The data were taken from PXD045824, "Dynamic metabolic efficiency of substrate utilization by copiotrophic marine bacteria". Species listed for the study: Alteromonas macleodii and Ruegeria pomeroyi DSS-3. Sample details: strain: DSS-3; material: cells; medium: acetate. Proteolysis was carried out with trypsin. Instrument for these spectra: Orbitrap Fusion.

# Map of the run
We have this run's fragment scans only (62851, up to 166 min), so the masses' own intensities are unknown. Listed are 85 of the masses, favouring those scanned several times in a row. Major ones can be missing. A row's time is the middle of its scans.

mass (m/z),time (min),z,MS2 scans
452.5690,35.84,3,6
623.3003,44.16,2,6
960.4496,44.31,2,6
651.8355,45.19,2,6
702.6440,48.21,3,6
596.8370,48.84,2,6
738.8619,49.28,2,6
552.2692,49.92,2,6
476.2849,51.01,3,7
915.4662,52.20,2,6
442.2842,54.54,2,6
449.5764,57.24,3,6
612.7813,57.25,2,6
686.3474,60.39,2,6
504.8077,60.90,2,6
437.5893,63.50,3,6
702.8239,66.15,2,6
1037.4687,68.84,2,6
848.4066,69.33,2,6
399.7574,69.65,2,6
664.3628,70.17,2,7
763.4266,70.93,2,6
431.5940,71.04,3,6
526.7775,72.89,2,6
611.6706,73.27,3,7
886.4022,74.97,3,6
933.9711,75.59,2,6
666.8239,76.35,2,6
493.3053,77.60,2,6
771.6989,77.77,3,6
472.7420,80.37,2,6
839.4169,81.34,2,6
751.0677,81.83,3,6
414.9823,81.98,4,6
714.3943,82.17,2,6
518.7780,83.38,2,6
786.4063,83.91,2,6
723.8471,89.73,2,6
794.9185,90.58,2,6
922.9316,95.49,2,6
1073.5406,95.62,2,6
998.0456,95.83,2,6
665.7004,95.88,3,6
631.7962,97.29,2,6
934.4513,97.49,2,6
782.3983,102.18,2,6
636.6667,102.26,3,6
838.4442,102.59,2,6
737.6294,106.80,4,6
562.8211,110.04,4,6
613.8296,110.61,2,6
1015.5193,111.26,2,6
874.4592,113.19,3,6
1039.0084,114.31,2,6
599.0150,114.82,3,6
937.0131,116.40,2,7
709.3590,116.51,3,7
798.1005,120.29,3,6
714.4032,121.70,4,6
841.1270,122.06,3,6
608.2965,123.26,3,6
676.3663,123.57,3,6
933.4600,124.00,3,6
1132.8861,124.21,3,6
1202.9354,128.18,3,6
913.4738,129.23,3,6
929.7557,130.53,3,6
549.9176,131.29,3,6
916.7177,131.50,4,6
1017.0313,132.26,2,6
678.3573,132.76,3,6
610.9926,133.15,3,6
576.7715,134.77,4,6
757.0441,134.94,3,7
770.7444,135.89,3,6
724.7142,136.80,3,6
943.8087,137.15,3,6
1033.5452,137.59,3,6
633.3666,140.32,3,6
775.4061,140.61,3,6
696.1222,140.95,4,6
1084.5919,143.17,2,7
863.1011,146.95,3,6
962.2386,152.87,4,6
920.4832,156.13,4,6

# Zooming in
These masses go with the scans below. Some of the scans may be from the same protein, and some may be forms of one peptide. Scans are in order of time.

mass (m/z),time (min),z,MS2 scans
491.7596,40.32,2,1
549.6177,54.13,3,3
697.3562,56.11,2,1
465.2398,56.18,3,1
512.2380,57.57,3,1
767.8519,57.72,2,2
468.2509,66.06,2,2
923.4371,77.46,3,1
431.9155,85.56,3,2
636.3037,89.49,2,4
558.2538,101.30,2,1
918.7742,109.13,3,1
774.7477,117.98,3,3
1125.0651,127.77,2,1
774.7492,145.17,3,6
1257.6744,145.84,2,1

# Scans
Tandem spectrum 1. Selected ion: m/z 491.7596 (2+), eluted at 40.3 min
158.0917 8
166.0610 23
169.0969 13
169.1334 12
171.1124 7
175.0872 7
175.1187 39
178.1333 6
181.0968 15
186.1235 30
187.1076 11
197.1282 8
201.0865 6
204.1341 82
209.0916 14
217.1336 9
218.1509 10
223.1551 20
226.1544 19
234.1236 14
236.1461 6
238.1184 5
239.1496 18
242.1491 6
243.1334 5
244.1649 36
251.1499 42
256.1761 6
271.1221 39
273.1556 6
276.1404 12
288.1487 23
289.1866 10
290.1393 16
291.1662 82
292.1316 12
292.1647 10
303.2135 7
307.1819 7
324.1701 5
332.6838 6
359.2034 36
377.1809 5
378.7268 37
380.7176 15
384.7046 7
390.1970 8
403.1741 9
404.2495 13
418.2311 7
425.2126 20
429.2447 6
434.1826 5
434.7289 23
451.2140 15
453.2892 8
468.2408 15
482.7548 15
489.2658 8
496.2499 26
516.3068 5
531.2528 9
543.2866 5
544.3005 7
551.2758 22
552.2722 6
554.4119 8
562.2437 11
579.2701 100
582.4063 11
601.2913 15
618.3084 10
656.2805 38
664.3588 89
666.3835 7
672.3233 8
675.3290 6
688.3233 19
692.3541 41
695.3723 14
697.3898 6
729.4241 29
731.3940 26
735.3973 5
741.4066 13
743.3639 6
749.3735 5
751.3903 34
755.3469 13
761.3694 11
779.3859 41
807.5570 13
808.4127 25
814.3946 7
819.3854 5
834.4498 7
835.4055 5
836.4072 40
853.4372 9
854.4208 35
Ions assigned: 186.1235: y2-H2O, 187.1076: y2-NH3, 204.1341: y2, 271.1221: b2-NH3, 273.1556: y3-H2O, 288.1487: b2, 290.1393: b4 2+, 291.1662: y3, 390.1970: b6 2+, 404.2495: y4, 434.1826: b3-NH3, 451.2140: b3, 482.7548: prec-H2O 2+, 551.2758: a4, 562.2437: b4-NH3, 579.2701: b4, 664.3588: a5, 675.3290: b5-NH3, 692.3541: b5, 695.3723: y6, 751.3903: a6, 761.3694: b6-H2O, 779.3859: b6, 808.4127: a7, 819.3854: b7-NH3, 834.4498: y7-NH3, 836.4072: b7
Top hit: MRYQISGK
Reliability: 99%
Other possibilities: none found
Further peaks fit a co-eluting peptide: IHIEAEAAK [z=2] - 218.1509: y2, 251.1499: b2, 289.1866: y3, 418.2311: y4, 489.2658: y5, 618.3084: y6, 731.3940: y7

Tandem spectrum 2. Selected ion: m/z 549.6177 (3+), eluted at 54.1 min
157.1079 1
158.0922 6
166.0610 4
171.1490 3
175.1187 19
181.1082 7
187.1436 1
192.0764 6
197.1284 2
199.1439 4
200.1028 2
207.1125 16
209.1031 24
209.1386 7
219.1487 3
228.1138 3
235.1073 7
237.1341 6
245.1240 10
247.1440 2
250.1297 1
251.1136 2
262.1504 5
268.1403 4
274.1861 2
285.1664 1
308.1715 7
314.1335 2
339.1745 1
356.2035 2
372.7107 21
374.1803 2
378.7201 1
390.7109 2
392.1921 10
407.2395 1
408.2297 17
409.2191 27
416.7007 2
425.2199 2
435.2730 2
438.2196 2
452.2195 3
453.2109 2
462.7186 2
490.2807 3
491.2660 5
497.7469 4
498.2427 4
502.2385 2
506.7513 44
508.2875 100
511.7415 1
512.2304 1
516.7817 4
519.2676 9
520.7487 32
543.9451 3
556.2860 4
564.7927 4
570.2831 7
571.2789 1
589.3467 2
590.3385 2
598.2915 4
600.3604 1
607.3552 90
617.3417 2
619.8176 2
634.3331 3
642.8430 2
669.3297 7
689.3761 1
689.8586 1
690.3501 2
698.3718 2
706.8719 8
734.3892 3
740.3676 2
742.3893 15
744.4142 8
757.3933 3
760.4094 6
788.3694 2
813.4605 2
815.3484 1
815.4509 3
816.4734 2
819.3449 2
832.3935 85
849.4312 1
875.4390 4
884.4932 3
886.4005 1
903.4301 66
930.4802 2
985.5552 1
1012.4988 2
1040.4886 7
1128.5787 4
Ions assigned: 157.1079: y1-H2O, 158.0922: y1-NH3, 171.1490: internal-VV-CO, 175.1187: y1, 181.1082: internal-AH-CO, 199.1439: internal-VV, 200.1028: internal-AQ, 207.1125: a2, 209.1031: internal-AH, 209.1386: internal-HV-CO, 219.1487: internal-VF-CO, 235.1073: b2, 237.1341: internal-HV, 245.1240: y2-NH3, 247.1440: internal-VF, 262.1504: y2, 285.1664: internal-QR, 308.1715: internal-AHV, 314.1335: internal-PTD, 356.2035: internal-AQR, 372.7107: y6 2+, 392.1921: y3-NH3, 407.2395: internal-AHVV, 408.2297: y7 2+, 409.2191: y3, 416.7007: b7 2+, 452.2195: b8 2+, 490.2807: y4-H2O, 491.2660: y4-NH3, 502.2385: b4-NH3, 508.2875: y4, 511.7415: b9-H2O 2+, 512.2304: b9-NH3 2+, 519.2676: b4, 520.7487: b9 2+, 543.9451: prec-NH3 3+, 564.7927: y10 2+, 570.2831: b10 2+, 589.3467: y5-H2O, 607.3552: y5, 619.8176: b11 2+, 634.3331: y11-NH3 2+, 642.8430: y11 2+, 706.8719: y12 2+, 742.3893: y13 2+, 744.4142: y6, 815.4509: y7, 832.3935: b7, 875.4390: a8, 886.4005: b8-NH3, 903.4301: b8, 930.4802: y8, 1012.4988: a9, 1040.4886: b9, 1128.5787: y10
Top hit: YAQRPTDAHVVFSR
Reliability: 99%
Other possibilities: none found

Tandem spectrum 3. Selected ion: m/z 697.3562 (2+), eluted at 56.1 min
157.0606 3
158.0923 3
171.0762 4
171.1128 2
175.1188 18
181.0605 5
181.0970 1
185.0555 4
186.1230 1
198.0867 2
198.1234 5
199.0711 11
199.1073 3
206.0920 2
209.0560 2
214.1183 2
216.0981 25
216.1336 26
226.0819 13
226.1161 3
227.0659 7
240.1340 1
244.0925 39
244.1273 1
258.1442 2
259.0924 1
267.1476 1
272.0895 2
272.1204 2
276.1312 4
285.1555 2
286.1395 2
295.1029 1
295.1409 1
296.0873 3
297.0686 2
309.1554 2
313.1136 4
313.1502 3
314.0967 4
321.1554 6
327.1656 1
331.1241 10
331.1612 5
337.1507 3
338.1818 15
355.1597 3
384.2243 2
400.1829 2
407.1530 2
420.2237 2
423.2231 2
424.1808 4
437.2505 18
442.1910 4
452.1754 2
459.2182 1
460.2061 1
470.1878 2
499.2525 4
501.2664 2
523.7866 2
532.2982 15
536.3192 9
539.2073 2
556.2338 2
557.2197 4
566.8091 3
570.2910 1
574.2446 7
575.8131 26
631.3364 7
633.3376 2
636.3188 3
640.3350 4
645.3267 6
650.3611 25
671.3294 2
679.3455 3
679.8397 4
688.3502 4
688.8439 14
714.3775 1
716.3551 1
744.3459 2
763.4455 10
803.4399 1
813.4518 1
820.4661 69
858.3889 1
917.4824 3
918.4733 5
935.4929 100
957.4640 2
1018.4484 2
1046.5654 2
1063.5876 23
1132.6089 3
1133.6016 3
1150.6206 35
Ions assigned: 158.0923: y1-NH3, 171.1128: internal-GL, 175.1188: y1, 186.1230: internal-NV-CO, 198.1234: internal-SK-H2O, 214.1183: internal-NV, 216.0981: a2, 216.1336: internal-SK, 226.0819: b2-H2O, 227.0659: b2-NH3, 244.0925: b2, 244.1273: internal-KD, 285.1555: internal-GLN, 286.1395: internal-DGL, 313.1136: b3-H2O, 313.1502: internal-SKD-H2O, 314.0967: b3-NH3, 321.1554: y2-NH3, 331.1241: b3, 331.1612: internal-SKD, 338.1818: y2, 384.2243: internal-GLNV, 400.1829: internal-DGLN, 420.2237: y3-NH3, 437.2505: y3, 442.1910: b4-NH3, 459.2182: b4, 460.2061: internal-ESKD, 523.7866: y9-NH3 2+, 532.2982: y9 2+, 536.3192: y4, 556.2338: b5-H2O, 557.2197: b5-NH3, 566.8091: y10-H2O 2+, 574.2446: b5, 575.8131: y10 2+, 633.3376: y5-NH3, 640.3350: y11 2+, 650.3611: y5, 688.3502: prec-H2O 2+, 688.8439: prec-NH3 2+, 716.3551: a7, 744.3459: b7, 763.4455: y6, 803.4399: y7-NH3, 820.4661: y7, 858.3889: b8, 917.4824: y8-H2O, 918.4733: y8-NH3, 935.4929: y8, 957.4640: b9, 1046.5654: y9-NH3, 1063.5876: y9, 1132.6089: y10-H2O, 1133.6016: y10-NH3, 1150.6206: y10
Top hit: NESKDGLNVVYR
Reliability: 99%
Other possibilities: none found

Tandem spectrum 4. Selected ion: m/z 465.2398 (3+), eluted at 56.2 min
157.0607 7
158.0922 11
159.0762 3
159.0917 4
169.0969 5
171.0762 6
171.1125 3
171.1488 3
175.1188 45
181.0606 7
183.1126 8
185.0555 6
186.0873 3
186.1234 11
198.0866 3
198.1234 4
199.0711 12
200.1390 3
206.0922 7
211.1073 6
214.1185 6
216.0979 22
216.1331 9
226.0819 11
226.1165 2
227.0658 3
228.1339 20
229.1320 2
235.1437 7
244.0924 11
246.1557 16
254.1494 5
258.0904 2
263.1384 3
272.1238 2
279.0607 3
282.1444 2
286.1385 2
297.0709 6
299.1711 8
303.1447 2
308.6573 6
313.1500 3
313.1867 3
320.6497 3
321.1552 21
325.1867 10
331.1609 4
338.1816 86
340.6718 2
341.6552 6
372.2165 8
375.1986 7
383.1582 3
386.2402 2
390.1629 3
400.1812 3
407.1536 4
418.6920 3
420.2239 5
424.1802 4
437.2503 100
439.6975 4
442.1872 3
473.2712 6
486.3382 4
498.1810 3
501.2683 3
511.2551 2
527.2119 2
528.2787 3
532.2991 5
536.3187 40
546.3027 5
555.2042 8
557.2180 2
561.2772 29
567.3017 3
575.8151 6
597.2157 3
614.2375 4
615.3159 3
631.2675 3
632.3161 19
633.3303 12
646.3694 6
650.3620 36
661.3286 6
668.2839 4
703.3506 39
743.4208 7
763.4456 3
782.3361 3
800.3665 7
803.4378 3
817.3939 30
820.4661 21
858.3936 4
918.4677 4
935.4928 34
The same neutral mass as scan 3, at another charge and at about the same time. Shared peaks include scan 3's y3, y4, y5, y6, y7, y8, y9 2+ and y10 2+.
Ions assigned: 158.0922: y1-NH3, 171.1125: internal-GL, 175.1188: y1, 186.1234: internal-NV-CO, 198.1234: internal-SK-H2O, 200.1390: internal-LN-CO, 214.1185: internal-NV, 216.0979: a2, 216.1331: internal-SK, 226.0819: b2-H2O, 227.0658: b2-NH3, 228.1339: internal-LN, 235.1437: internal-VY-CO, 244.0924: b2, 263.1384: internal-VY, 286.1385: internal-DGL, 313.1500: internal-SKD-H2O, 313.1867: internal-NVV, 321.1552: y2-NH3, 331.1609: internal-SKD, 338.1816: y2, 400.1812: internal-DGLN, 420.2239: y3-NH3, 437.2503: y3, 532.2991: y9 2+, 536.3187: y4, 557.2180: b5-NH3, 567.3017: y10-NH3 2+, 575.8151: y10 2+, 614.2375: b6-NH3, 631.2675: b6, 633.3303: y5-NH3, 650.3620: y5, 763.4456: y6, 803.4378: y7-NH3, 820.4661: y7, 858.3936: b8, 918.4677: y8-NH3, 935.4928: y8
Top hit: NESKDGLNVVYR
Reliability: 99%
Other possibilities: none found

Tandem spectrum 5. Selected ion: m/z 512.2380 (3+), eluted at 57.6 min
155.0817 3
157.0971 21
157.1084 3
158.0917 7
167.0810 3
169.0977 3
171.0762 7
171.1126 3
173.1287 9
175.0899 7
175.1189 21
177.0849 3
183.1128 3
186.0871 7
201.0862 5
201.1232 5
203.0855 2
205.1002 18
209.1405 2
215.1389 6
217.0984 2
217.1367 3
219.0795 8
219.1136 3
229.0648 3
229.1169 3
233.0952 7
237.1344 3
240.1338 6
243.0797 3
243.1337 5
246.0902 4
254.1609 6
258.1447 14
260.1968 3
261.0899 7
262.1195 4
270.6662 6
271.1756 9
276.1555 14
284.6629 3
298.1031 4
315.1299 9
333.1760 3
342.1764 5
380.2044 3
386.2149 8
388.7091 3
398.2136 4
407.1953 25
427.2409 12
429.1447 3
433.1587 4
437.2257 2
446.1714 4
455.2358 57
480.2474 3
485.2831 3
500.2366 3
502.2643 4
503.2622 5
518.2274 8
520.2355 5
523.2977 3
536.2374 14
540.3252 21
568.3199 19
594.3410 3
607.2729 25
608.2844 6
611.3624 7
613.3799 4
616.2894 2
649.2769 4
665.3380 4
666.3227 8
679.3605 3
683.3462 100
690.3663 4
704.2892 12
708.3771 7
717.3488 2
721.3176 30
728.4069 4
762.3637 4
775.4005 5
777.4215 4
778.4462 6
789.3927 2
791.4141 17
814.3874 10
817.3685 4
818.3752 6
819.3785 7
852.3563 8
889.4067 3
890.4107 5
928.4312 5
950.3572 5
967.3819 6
Ions assigned: 155.0817: internal-PG, 158.0917: internal-NA-CO, 171.1126: internal-GL, 186.0871: internal-NA, 201.0862: internal-AE, 201.1232: internal-LD-CO, 219.1136: b5-H2O 2+, 229.1169: internal-LD, 233.0952: internal-EM-CO, 237.1344: b2-NH3, 243.0797: internal-EM-H2O, 246.0902: internal-MN, 254.1609: b2, 258.1447: y2-H2O, 261.0899: internal-EM, 276.1555: y2, 284.6629: b6 2+, 315.1299: internal-NAE, 342.1764: b7 2+, 380.2044: b4-H2O, 398.2136: b4, 407.1953: y3, 427.2409: a5, 437.2257: b5-H2O, 446.1714: internal-MNAE, 455.2358: b5, 500.2366: b10 2+, 518.2274: y4-H2O, 536.2374: y4, 540.3252: a6, 568.3199: b6, 607.2729: y5, 665.3380: b7-H2O, 666.3227: b7-NH3, 683.3462: b7, 704.2892: y6-NH3, 721.3176: y6, 814.3874: b8, 852.3563: y7, 928.4312: b9, 950.3572: y8-NH3, 967.3819: y8
Top hit: RPGSGLDMNAEMEK
Reliability: 99%
Other possibilities: none found

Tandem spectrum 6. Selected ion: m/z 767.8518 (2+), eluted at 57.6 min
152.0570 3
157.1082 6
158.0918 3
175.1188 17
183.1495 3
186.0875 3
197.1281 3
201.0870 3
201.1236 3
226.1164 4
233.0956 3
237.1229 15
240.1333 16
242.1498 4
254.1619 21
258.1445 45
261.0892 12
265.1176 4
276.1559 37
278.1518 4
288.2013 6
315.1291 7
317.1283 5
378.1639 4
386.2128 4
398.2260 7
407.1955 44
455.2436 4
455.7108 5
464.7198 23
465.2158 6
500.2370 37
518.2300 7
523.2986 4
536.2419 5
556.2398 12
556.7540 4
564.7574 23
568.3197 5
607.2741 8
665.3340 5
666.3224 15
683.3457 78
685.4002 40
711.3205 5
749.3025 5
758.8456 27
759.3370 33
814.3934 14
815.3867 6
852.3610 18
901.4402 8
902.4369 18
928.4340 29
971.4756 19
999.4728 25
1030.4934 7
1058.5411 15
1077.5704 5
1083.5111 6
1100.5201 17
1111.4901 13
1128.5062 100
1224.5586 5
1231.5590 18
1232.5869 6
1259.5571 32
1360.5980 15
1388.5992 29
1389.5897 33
Same neutral mass as scan 5, in a different charge state and at about the same time. Shared peaks include that scan's b8, b9, b10 2+, y2, y3, y4, y5 and y7.
Ions assigned: 158.0918: internal-NA-CO, 186.0875: internal-NA, 201.0870: internal-AE, 233.0956: internal-EM-CO, 254.1619: b2, 258.1445: y2-H2O, 261.0892: internal-EM, 276.1559: y2, 315.1291: internal-NAE, 317.1283: internal-MNA, 407.1955: y3, 455.2436: b5, 455.7108: b9-H2O 2+, 464.7198: b9 2+, 500.2370: b10 2+, 518.2300: y4-H2O, 536.2419: y4, 556.2398: b11-NH3 2+, 564.7574: b11 2+, 568.3197: b6, 607.2741: y5, 665.3340: b7-H2O, 666.3224: b7-NH3, 683.3457: b7, 758.8456: prec-H2O 2+, 759.3370: prec-NH3 2+, 814.3934: b8, 852.3610: y7, 928.4340: b9, 971.4756: a10, 999.4728: b10, 1100.5201: a11, 1111.4901: b11-NH3, 1128.5062: b11, 1231.5590: a12, 1259.5571: b12, 1360.5980: y13-H2O, 1388.5992: b13
Top hit: RPGSGLDMNAEMEK
Reliability: 99%
Other possibilities: none found

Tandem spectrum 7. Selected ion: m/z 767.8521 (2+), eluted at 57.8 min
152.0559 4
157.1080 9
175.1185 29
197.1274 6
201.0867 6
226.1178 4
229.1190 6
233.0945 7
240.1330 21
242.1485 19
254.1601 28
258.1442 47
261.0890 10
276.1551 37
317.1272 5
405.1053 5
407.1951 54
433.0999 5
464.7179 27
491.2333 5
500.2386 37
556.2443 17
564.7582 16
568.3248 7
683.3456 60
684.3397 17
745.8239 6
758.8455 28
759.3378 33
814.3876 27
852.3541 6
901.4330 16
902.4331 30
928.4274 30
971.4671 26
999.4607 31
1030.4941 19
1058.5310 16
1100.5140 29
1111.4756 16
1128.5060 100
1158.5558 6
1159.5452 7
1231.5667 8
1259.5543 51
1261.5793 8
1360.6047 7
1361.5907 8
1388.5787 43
Same precursor as scan 6 and at about the same time. Recurring here: that scan's b10 2+, b11, b11 2+, b12, b13, y2, y3 and y7.
Ions assigned: 201.0867: internal-AE, 229.1190: internal-LD, 233.0945: internal-EM-CO, 254.1601: b2, 258.1442: y2-H2O, 261.0890: internal-EM, 276.1551: y2, 317.1272: internal-MNA, 407.1951: y3, 464.7179: b9 2+, 491.2333: b10-H2O 2+, 500.2386: b10 2+, 556.2443: b11-NH3 2+, 564.7582: b11 2+, 568.3248: b6, 683.3456: b7, 758.8455: prec-H2O 2+, 759.3378: prec-NH3 2+, 814.3876: b8, 852.3541: y7, 928.4274: b9, 971.4671: a10, 999.4607: b10, 1100.5140: a11, 1111.4756: b11-NH3, 1128.5060: b11, 1259.5543: b12, 1388.5787: b13
Top hit: RPGSGLDMNAEMEK
Reliability: 99%
Other possibilities: none found

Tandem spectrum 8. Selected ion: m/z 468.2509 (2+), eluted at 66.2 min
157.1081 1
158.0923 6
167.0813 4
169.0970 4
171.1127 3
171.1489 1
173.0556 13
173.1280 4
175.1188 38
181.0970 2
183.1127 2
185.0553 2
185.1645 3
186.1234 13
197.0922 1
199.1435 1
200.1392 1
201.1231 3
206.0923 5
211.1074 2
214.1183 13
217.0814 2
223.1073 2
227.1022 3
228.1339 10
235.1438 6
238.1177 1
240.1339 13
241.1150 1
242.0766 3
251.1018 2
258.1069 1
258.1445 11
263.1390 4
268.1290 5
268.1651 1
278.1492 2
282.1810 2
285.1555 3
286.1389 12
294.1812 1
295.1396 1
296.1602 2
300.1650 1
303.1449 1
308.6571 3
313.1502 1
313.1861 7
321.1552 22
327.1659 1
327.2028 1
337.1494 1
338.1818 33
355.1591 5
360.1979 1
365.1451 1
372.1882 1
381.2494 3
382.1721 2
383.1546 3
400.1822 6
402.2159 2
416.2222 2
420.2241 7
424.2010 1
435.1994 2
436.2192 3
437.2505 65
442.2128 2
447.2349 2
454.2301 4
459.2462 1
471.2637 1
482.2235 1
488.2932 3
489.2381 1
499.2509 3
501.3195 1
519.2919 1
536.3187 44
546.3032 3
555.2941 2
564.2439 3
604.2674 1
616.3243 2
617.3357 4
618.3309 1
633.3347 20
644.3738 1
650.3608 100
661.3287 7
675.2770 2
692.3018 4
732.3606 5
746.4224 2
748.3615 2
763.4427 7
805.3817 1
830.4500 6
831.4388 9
Relative to scan 4, the neutral mass is about 458.21 Da lighter. The peaks in common include that scan's y1, y2, y3, y4, y5 and y6. Moved by the same mass: that scan's b6 to 173.0556 (b2 here), b8 to 400.1822 (b4 here).
Ions assigned: 157.1081: y1-H2O, 158.0923: y1-NH3, 171.1127: internal-GL, 171.1489: internal-VV-CO, 173.0556: b2, 175.1188: y1, 186.1234: internal-NV-CO, 199.1435: internal-VV, 200.1392: internal-LN-CO, 214.1183: internal-NV, 228.1339: internal-LN, 235.1438: internal-VY-CO, 258.1445: a3, 263.1390: internal-VY, 268.1290: b3-H2O, 285.1555: internal-GLN, 286.1389: b3, 313.1861: internal-NVV, 321.1552: y2-NH3, 327.2028: internal-LNV, 338.1818: y2, 372.1882: a4, 382.1721: b4-H2O, 383.1546: b4-NH3, 400.1822: b4, 420.2241: y3-NH3, 437.2505: y3, 459.2462: prec-H2O 2+, 482.2235: b5-NH3, 499.2509: b5, 519.2919: y4-NH3, 536.3187: y4, 633.3347: y5-NH3, 650.3608: y5, 746.4224: y6-NH3, 763.4427: y6
Top hit: DGLNVVYR
Reliability: 99%
Other possibilities: none found

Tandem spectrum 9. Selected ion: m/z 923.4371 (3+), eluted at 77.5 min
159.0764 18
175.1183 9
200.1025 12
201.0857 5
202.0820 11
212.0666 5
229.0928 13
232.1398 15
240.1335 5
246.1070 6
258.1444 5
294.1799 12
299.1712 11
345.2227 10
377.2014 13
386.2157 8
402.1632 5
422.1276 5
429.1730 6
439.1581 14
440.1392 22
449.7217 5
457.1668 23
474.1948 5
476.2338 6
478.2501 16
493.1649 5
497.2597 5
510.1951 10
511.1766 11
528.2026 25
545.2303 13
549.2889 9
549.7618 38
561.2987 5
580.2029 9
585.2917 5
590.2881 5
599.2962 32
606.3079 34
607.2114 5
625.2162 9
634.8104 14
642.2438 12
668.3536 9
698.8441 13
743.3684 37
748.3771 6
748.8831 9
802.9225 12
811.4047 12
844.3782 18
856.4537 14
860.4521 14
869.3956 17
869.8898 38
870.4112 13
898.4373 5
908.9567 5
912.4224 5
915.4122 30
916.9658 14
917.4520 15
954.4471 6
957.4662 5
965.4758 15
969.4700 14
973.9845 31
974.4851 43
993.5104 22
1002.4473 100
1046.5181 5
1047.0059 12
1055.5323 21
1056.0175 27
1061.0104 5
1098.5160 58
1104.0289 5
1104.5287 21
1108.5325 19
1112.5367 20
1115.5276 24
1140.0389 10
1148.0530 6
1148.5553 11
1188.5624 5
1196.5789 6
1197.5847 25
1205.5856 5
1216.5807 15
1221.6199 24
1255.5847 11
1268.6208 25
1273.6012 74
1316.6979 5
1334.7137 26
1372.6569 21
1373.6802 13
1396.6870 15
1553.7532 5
Ions assigned: 159.0764: b2, 246.1070: b3, 258.1444: y2-H2O, 377.2014: y3, 457.1668: b5-NH3, 474.1948: b5, 478.2501: y4, 497.2597: y9 2+, 528.2026: b6-NH3, 545.2303: b6, 549.2889: y5, 606.3079: y6, 642.2438: b7-NH3, 743.3684: y7, 802.9225: y15 2+, 856.4537: y8, 916.9658: y17 2+, 965.4758: y18-NH3 2+, 973.9845: y18 2+, 974.4851: y18 2+ M+1, 993.5104: y9, 1046.5181: y19-H2O 2+, 1047.0059: y19-NH3 2+, 1104.0289: y20-NH3 2+, 1108.5325: y10, 1112.5367: y20 2+, 1148.0530: y21 2+, 1148.5553: y21 2+ M+1, 1196.5789: y22-NH3 2+, 1221.6199: y11, 1316.6979: y12-H2O, 1334.7137: y12
Top hit: TGSNNANYNNNGNVLLDHLHGATTEK
Reliability: 99%
Other possibilities: none found

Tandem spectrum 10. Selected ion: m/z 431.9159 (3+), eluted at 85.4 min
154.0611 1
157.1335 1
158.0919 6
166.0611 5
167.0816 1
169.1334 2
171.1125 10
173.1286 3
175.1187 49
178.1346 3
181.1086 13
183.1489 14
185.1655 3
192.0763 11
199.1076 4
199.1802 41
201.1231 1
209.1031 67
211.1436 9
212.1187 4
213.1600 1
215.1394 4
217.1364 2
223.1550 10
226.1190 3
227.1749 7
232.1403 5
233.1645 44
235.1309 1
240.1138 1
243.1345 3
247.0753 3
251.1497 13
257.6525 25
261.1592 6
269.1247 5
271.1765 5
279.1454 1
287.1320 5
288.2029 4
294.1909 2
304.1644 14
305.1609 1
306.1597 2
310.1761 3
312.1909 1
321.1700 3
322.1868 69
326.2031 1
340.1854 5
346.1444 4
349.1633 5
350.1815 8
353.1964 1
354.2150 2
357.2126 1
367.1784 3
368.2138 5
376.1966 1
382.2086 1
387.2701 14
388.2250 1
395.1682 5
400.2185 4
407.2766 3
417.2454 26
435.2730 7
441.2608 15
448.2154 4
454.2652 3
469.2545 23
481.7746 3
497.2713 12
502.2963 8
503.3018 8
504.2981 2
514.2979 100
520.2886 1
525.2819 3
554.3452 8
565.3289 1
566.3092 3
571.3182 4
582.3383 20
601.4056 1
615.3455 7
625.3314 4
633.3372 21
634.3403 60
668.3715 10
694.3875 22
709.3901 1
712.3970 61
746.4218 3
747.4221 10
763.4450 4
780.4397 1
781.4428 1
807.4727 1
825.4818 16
Ions assigned: 158.0919: y1-NH3, 171.1125: internal-PT-CO, 175.1187: y1, 181.1086: internal-AH-CO, 183.1489: internal-LP-CO, 199.1076: internal-PT, 209.1031: internal-AH, 211.1436: internal-LP, 215.1394: internal-LE-CO, 223.1550: internal-HL-CO, 233.1645: a2, 235.1309: b4 2+, 243.1345: internal-LE, 251.1497: internal-HL, 257.6525: y4 2+, 261.1592: b2, 287.1320: y2-NH3, 304.1644: y2, 312.1909: internal-LPT, 322.1868: internal-IAH, 340.1854: internal-PLE, 400.2185: y3-NH3, 417.2454: y3, 435.2730: internal-IAHL, 441.2608: a4, 469.2545: b4, 481.7746: y8 2+, 497.2713: y4-NH3, 514.2979: y4, 554.3452: a5, 582.3383: b5, 615.3455: y5, 694.3875: y6-H2O, 712.3970: y6, 780.4397: b7, 807.4727: y7-H2O, 825.4818: y7
Top hit: FIAHLPTPLER
Reliability: 99%
Other possibilities: none found

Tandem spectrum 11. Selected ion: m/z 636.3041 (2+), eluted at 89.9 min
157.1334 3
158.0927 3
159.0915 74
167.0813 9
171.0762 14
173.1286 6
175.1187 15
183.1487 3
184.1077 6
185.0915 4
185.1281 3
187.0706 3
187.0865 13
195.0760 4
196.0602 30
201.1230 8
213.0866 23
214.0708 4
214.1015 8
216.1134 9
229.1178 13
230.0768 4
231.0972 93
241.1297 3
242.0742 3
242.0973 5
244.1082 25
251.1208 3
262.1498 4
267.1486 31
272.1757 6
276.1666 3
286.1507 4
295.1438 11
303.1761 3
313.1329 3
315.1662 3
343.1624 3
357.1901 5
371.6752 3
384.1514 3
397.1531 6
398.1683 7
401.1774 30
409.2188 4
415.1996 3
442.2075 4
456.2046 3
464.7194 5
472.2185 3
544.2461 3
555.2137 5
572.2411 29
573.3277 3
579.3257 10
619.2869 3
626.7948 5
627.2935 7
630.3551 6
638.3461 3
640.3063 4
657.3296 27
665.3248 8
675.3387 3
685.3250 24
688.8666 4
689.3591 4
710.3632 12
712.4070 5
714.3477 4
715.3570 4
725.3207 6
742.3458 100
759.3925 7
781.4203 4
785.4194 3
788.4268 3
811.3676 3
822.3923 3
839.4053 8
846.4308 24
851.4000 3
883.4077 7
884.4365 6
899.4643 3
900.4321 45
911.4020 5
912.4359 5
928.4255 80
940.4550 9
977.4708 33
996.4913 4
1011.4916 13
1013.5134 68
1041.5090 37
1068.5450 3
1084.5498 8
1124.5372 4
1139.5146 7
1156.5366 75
Ions assigned: 159.0915: imm. W, 201.1230: internal-ID-CO, 213.0866: y2-H2O, 216.1134: internal-GW-CO, 229.1178: internal-ID, 231.0972: y2, 244.1082: internal-GW, 286.1507: b2, 343.1624: b6 2+, 357.1901: internal-IGW, 371.6752: b7 2+, 384.1514: b3-NH3, 401.1774: b3, 415.1996: internal-WID, 456.2046: b8-NH3 2+, 464.7194: b8 2+, 472.2185: internal-GWID, 544.2461: a5, 555.2137: b5-NH3, 572.2411: b5, 627.2935: prec-H2O 2+, 657.3296: a6, 685.3250: b6, 714.3477: a7, 725.3207: b7-NH3, 742.3458: b7, 900.4321: a8, 911.4020: b8-NH3, 928.4255: b8, 1013.5134: a9, 1041.5090: b9, 1139.5146: b10-NH3, 1156.5366: b10
Top hit: REDGNIGWIDP
Reliability: 99%
Other possibilities: none found

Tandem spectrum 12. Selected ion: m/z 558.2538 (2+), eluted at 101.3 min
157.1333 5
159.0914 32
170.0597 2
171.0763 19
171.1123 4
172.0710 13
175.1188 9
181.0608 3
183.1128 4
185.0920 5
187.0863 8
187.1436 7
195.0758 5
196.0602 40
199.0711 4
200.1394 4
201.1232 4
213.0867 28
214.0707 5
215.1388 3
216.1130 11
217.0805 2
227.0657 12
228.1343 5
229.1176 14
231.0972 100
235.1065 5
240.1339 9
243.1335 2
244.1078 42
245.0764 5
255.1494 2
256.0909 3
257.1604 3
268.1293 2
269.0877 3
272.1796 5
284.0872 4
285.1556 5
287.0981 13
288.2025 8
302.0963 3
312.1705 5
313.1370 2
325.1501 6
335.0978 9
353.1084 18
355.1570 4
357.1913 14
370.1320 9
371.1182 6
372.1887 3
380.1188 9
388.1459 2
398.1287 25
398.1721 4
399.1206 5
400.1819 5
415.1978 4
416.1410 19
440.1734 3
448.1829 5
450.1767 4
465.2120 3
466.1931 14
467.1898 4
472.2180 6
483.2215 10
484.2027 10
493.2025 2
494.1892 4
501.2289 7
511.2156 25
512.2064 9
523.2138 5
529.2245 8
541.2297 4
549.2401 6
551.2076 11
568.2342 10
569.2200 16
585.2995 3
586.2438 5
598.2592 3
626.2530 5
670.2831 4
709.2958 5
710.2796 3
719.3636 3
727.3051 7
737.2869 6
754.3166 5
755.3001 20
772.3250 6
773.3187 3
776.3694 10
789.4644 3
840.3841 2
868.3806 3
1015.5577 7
Against scan 11, the neutral mass is about 156.10 Da lighter. Shared peaks include scan 11's y2. Moved by the same mass: that scan's b3 to 245.0764 (b2 here), b5 to 416.1410 (b4 here), b6 to 529.2245 (b5 here), b7 to 586.2438 (b6 here), b8 to 772.3250 (b7 here).
Ions assigned: 159.0914: imm. W, 213.0867: y2-H2O, 217.0805: a2, 227.0657: b2-H2O, 231.0972: y2, 245.0764: b2, 284.0872: b3-H2O, 285.1556: internal-GNI, 287.0981: internal-DGN, 302.0963: b3, 357.1913: internal-IGW, 388.1459: a4, 398.1287: b4-H2O, 400.1819: internal-DGNI, 415.1978: internal-WID, 416.1410: b4, 472.2180: internal-GWID, 501.2289: a5, 511.2156: b5-H2O, 529.2245: b5, 568.2342: b6-H2O, 569.2200: b6-NH3, 586.2438: b6, 754.3166: b7-H2O, 755.3001: b7-NH3, 772.3250: b7, 868.3806: b8-NH3
Top hit: EDGNIGWIDP
Reliability: 99%
Other possibilities: none found

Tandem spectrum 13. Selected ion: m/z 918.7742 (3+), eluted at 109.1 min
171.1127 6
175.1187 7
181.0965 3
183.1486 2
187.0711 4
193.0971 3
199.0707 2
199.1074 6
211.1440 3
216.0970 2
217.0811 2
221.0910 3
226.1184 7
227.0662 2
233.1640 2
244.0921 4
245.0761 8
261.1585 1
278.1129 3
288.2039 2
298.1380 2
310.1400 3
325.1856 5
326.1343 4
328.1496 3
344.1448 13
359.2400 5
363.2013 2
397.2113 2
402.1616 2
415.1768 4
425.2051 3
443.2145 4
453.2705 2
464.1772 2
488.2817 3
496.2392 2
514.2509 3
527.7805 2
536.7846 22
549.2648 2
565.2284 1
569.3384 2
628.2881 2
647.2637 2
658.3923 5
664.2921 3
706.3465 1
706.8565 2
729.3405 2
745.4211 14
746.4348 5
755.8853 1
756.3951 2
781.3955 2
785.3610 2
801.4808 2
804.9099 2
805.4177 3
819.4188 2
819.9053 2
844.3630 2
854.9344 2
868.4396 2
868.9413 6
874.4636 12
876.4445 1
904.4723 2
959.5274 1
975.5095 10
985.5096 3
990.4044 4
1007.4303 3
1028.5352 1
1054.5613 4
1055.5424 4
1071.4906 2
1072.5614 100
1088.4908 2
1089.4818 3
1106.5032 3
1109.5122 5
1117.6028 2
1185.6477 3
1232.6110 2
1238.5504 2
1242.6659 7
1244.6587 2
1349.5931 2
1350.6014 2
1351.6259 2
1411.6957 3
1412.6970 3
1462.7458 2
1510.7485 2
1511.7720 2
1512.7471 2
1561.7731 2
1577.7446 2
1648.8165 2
Ions assigned: 171.1127: internal-VA, 175.1187: y1, 181.0965: internal-PT-H2O, 183.1486: internal-IP-CO, 187.0711: internal-GE, 193.0971: internal-GY-CO, 199.1074: internal-PT, 211.1440: internal-IP, 216.0970: internal-NT, 217.0811: a2, 221.0910: internal-GY, 227.0662: b2-H2O, 244.0921: internal-GEG, 245.0761: b2, 278.1129: internal-GYG, 288.2039: y2, 310.1400: internal-PTE-H2O, 326.1343: b3-H2O, 328.1496: internal-PTE, 344.1448: b3, 359.2400: y3, 402.1616: internal-ANTD, 425.2051: b4-H2O, 443.2145: b4, 488.2817: y4, 496.2392: b5-H2O, 514.2509: b5, 527.7805: y10-H2O 2+, 536.7846: y10 2+, 628.2881: b6, 658.3923: y6, 729.3405: b7, 745.4211: y7, 844.3630: b8, 874.4636: y8, 975.5095: y9, 990.4044: b9-NH3, 1007.4303: b9, 1054.5613: y10-H2O, 1055.5424: y10-NH3, 1072.5614: y10, 1088.4908: b10-H2O, 1089.4818: b10-NH3, 1106.5032: b10, 1185.6477: y11, 1242.6659: y12, 1349.5931: b13, 1350.6014: b13 M+1, 1462.7458: y14, 1648.8165: y16
Top hit: EDVVANTDYVGEGYGIPTESGLEAIR
Reliability: 99%
Other possibilities: none found

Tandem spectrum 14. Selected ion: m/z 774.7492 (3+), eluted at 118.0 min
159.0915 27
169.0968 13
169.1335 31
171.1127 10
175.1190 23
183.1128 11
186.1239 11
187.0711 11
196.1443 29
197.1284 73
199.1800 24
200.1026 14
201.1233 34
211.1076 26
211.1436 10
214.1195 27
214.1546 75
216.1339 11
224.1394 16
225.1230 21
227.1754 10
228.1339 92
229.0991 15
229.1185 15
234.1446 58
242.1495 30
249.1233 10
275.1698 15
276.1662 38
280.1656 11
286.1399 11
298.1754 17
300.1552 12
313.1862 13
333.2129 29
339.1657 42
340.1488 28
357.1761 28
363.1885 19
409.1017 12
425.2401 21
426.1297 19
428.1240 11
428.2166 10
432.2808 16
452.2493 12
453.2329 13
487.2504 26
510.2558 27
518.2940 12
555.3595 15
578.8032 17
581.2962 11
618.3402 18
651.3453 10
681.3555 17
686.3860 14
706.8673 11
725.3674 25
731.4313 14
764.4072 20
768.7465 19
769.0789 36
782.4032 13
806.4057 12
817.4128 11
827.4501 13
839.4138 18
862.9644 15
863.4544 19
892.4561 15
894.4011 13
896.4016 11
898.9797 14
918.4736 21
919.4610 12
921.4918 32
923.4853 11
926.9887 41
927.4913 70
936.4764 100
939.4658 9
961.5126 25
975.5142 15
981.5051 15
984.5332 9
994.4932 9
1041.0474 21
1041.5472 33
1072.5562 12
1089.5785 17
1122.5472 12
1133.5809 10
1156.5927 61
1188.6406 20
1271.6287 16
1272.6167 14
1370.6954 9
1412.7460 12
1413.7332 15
Ions assigned: 200.1026: internal-GAA, 214.1546: a2, 216.1339: y2-H2O, 224.1394: b2-H2O, 225.1230: b2-NH3, 234.1446: y2, 242.1495: b2, 286.1399: internal-DIG, 300.1552: internal-ELG, 313.1862: internal-ALQ, 333.2129: y3, 339.1657: b3-H2O, 340.1488: b3-NH3, 357.1761: b3, 432.2808: y4, 452.2493: b4-H2O, 453.2329: b4-NH3, 510.2558: b5-NH3, 581.2962: b6-NH3, 618.3402: y6, 651.3453: b7-H2O, 681.3555: b13 2+, 706.8673: y13 2+, 731.4313: y7, 768.7465: prec-H2O 3+, 769.0789: prec-NH3 3+, 827.4501: y15 2+, 862.9644: y16 2+, 918.4736: y18-NH3 2+, 926.9887: y18 2+, 927.4913: y18 2+ M+1, 961.5126: y9, 1041.0474: y20 2+, 1041.5472: y20 2+ M+1, 1072.5562: y10-NH3, 1089.5785: y10, 1188.6406: y11, 1412.7460: y13
Top hit: QIDIGAALQSHVQTELGEVVSK
Reliability: 99%
Other possibilities: none found

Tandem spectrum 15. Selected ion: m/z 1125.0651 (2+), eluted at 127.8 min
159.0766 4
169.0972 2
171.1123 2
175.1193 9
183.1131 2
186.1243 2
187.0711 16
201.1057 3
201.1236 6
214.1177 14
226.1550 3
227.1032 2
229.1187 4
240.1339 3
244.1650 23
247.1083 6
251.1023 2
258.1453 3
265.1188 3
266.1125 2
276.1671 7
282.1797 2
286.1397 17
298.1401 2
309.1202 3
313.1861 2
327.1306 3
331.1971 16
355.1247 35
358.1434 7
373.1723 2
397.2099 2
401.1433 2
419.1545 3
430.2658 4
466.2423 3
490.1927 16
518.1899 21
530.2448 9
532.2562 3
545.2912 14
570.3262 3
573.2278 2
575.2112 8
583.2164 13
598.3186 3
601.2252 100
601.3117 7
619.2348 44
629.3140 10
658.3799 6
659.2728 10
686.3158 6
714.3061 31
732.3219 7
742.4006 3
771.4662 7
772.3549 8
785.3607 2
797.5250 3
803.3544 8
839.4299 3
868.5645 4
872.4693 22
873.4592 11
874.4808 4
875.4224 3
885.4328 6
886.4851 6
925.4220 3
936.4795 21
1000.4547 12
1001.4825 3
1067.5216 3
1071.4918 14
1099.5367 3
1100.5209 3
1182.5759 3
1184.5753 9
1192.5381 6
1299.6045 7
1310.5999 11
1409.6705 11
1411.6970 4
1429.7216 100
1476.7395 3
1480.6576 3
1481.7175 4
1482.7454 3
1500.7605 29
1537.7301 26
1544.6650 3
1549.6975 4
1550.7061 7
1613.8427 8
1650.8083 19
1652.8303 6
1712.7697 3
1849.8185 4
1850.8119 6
Ions assigned: no ion series assigned
Top hit: unknown

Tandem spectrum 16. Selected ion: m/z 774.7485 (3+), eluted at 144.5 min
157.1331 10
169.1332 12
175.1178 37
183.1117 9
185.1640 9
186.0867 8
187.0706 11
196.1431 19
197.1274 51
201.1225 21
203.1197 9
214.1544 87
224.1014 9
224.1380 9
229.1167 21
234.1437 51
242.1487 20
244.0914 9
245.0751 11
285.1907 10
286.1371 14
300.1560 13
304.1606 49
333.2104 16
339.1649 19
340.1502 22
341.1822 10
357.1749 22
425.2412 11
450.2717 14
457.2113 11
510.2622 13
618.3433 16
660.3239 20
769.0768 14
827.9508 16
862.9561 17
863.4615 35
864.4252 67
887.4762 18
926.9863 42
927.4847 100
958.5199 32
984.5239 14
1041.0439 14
Same precursor as scan 14, but 26 min later. The peaks in common include that scan's b2, b3, y2, y3, y6, y16 2+, y18 2+ and y20 2+.
Ions assigned: 214.1544: a2, 224.1380: b2-H2O, 234.1437: y2, 242.1487: b2, 286.1371: internal-DIG, 300.1560: internal-ELG, 333.2104: y3, 339.1649: b3-H2O, 340.1502: b3-NH3, 357.1749: b3, 618.3433: y6, 862.9561: y16 2+, 926.9863: y18 2+, 1041.0439: y20 2+
Top hit: QIDIGAALQSHVQTELGEVVSK
Reliability: 90%
Other possibilities: none found

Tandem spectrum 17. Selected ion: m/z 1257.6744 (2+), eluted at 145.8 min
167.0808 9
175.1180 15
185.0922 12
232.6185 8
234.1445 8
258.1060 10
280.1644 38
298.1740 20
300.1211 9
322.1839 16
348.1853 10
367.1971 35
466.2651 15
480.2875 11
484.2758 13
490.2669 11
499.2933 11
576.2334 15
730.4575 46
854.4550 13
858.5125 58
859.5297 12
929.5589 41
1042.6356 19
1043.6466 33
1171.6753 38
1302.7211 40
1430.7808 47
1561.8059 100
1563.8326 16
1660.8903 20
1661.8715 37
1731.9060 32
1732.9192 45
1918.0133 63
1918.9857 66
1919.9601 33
Ions assigned: 167.0808: internal-PS-H2O, 175.1180: y1, 185.0922: internal-PS, 258.1060: internal-GEA, 280.1644: b3-H2O, 298.1740: b3, 322.1839: y2, 480.2875: b5-H2O, 484.2758: internal-PSLSV, 730.4575: y6, 854.4550: b9, 858.5125: y8, 929.5589: y9, 1042.6356: y10, 1171.6753: y11, 1302.7211: y12, 1430.7808: y13, 1561.8059: y14, 1660.8903: y15, 1731.9060: y16, 1732.9192: y16 M+1, 1918.0133: y18
Top hit: IPSLSVGEAVMQMELAGAPVLVFR
Reliability: 99%
Other possibilities: none found

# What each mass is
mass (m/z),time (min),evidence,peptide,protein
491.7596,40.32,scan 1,MRYQISGK,hpf
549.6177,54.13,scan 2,YAQRPTDAHVVFSR,hpf
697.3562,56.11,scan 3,NESKDGLNVVYR,hpf
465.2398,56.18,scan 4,NESKDGLNVVYR,hpf
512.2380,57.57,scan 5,RPGSGLDMNAEMEK,cuyA
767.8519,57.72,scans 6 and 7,RPGSGLDMNAEMEK,cuyA
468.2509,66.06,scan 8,DGLNVVYR,hpf
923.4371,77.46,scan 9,TGSNNANYNNNGNVLLDHLHGATTEK,cuyA
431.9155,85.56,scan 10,FIAHLPTPLER,cuyA
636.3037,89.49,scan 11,REDGNIGWIDP,hpf
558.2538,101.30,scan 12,EDGNIGWIDP,hpf
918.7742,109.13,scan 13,EDVVANTDYVGEGYGIPTESGLEAIR,cuyA
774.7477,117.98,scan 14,QIDIGAALQSHVQTELGEVVSK,hpf
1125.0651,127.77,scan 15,no label,-
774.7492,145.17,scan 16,QIDIGAALQSHVQTELGEVVSK,hpf
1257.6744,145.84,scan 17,IPSLSVGEAVMQMELAGAPVLVFR,hpf

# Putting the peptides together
- Scans 1, 2, 3, 4, 8, 11, 12, 14, 16 and 17: 8 peptides of Ribosome hibernation promoting factor (hpf, Q5LWN3). These scans cover residues 1-44 and 141-187 of its 187 residues.
- Scans 5, 6, 7, 9, 10 and 13: 4 peptides of L-cysteate sulfo-lyase (cuyA, Q5LL69). These scans cover residues 10-20, 101-140 and 251-276 of its 339 residues.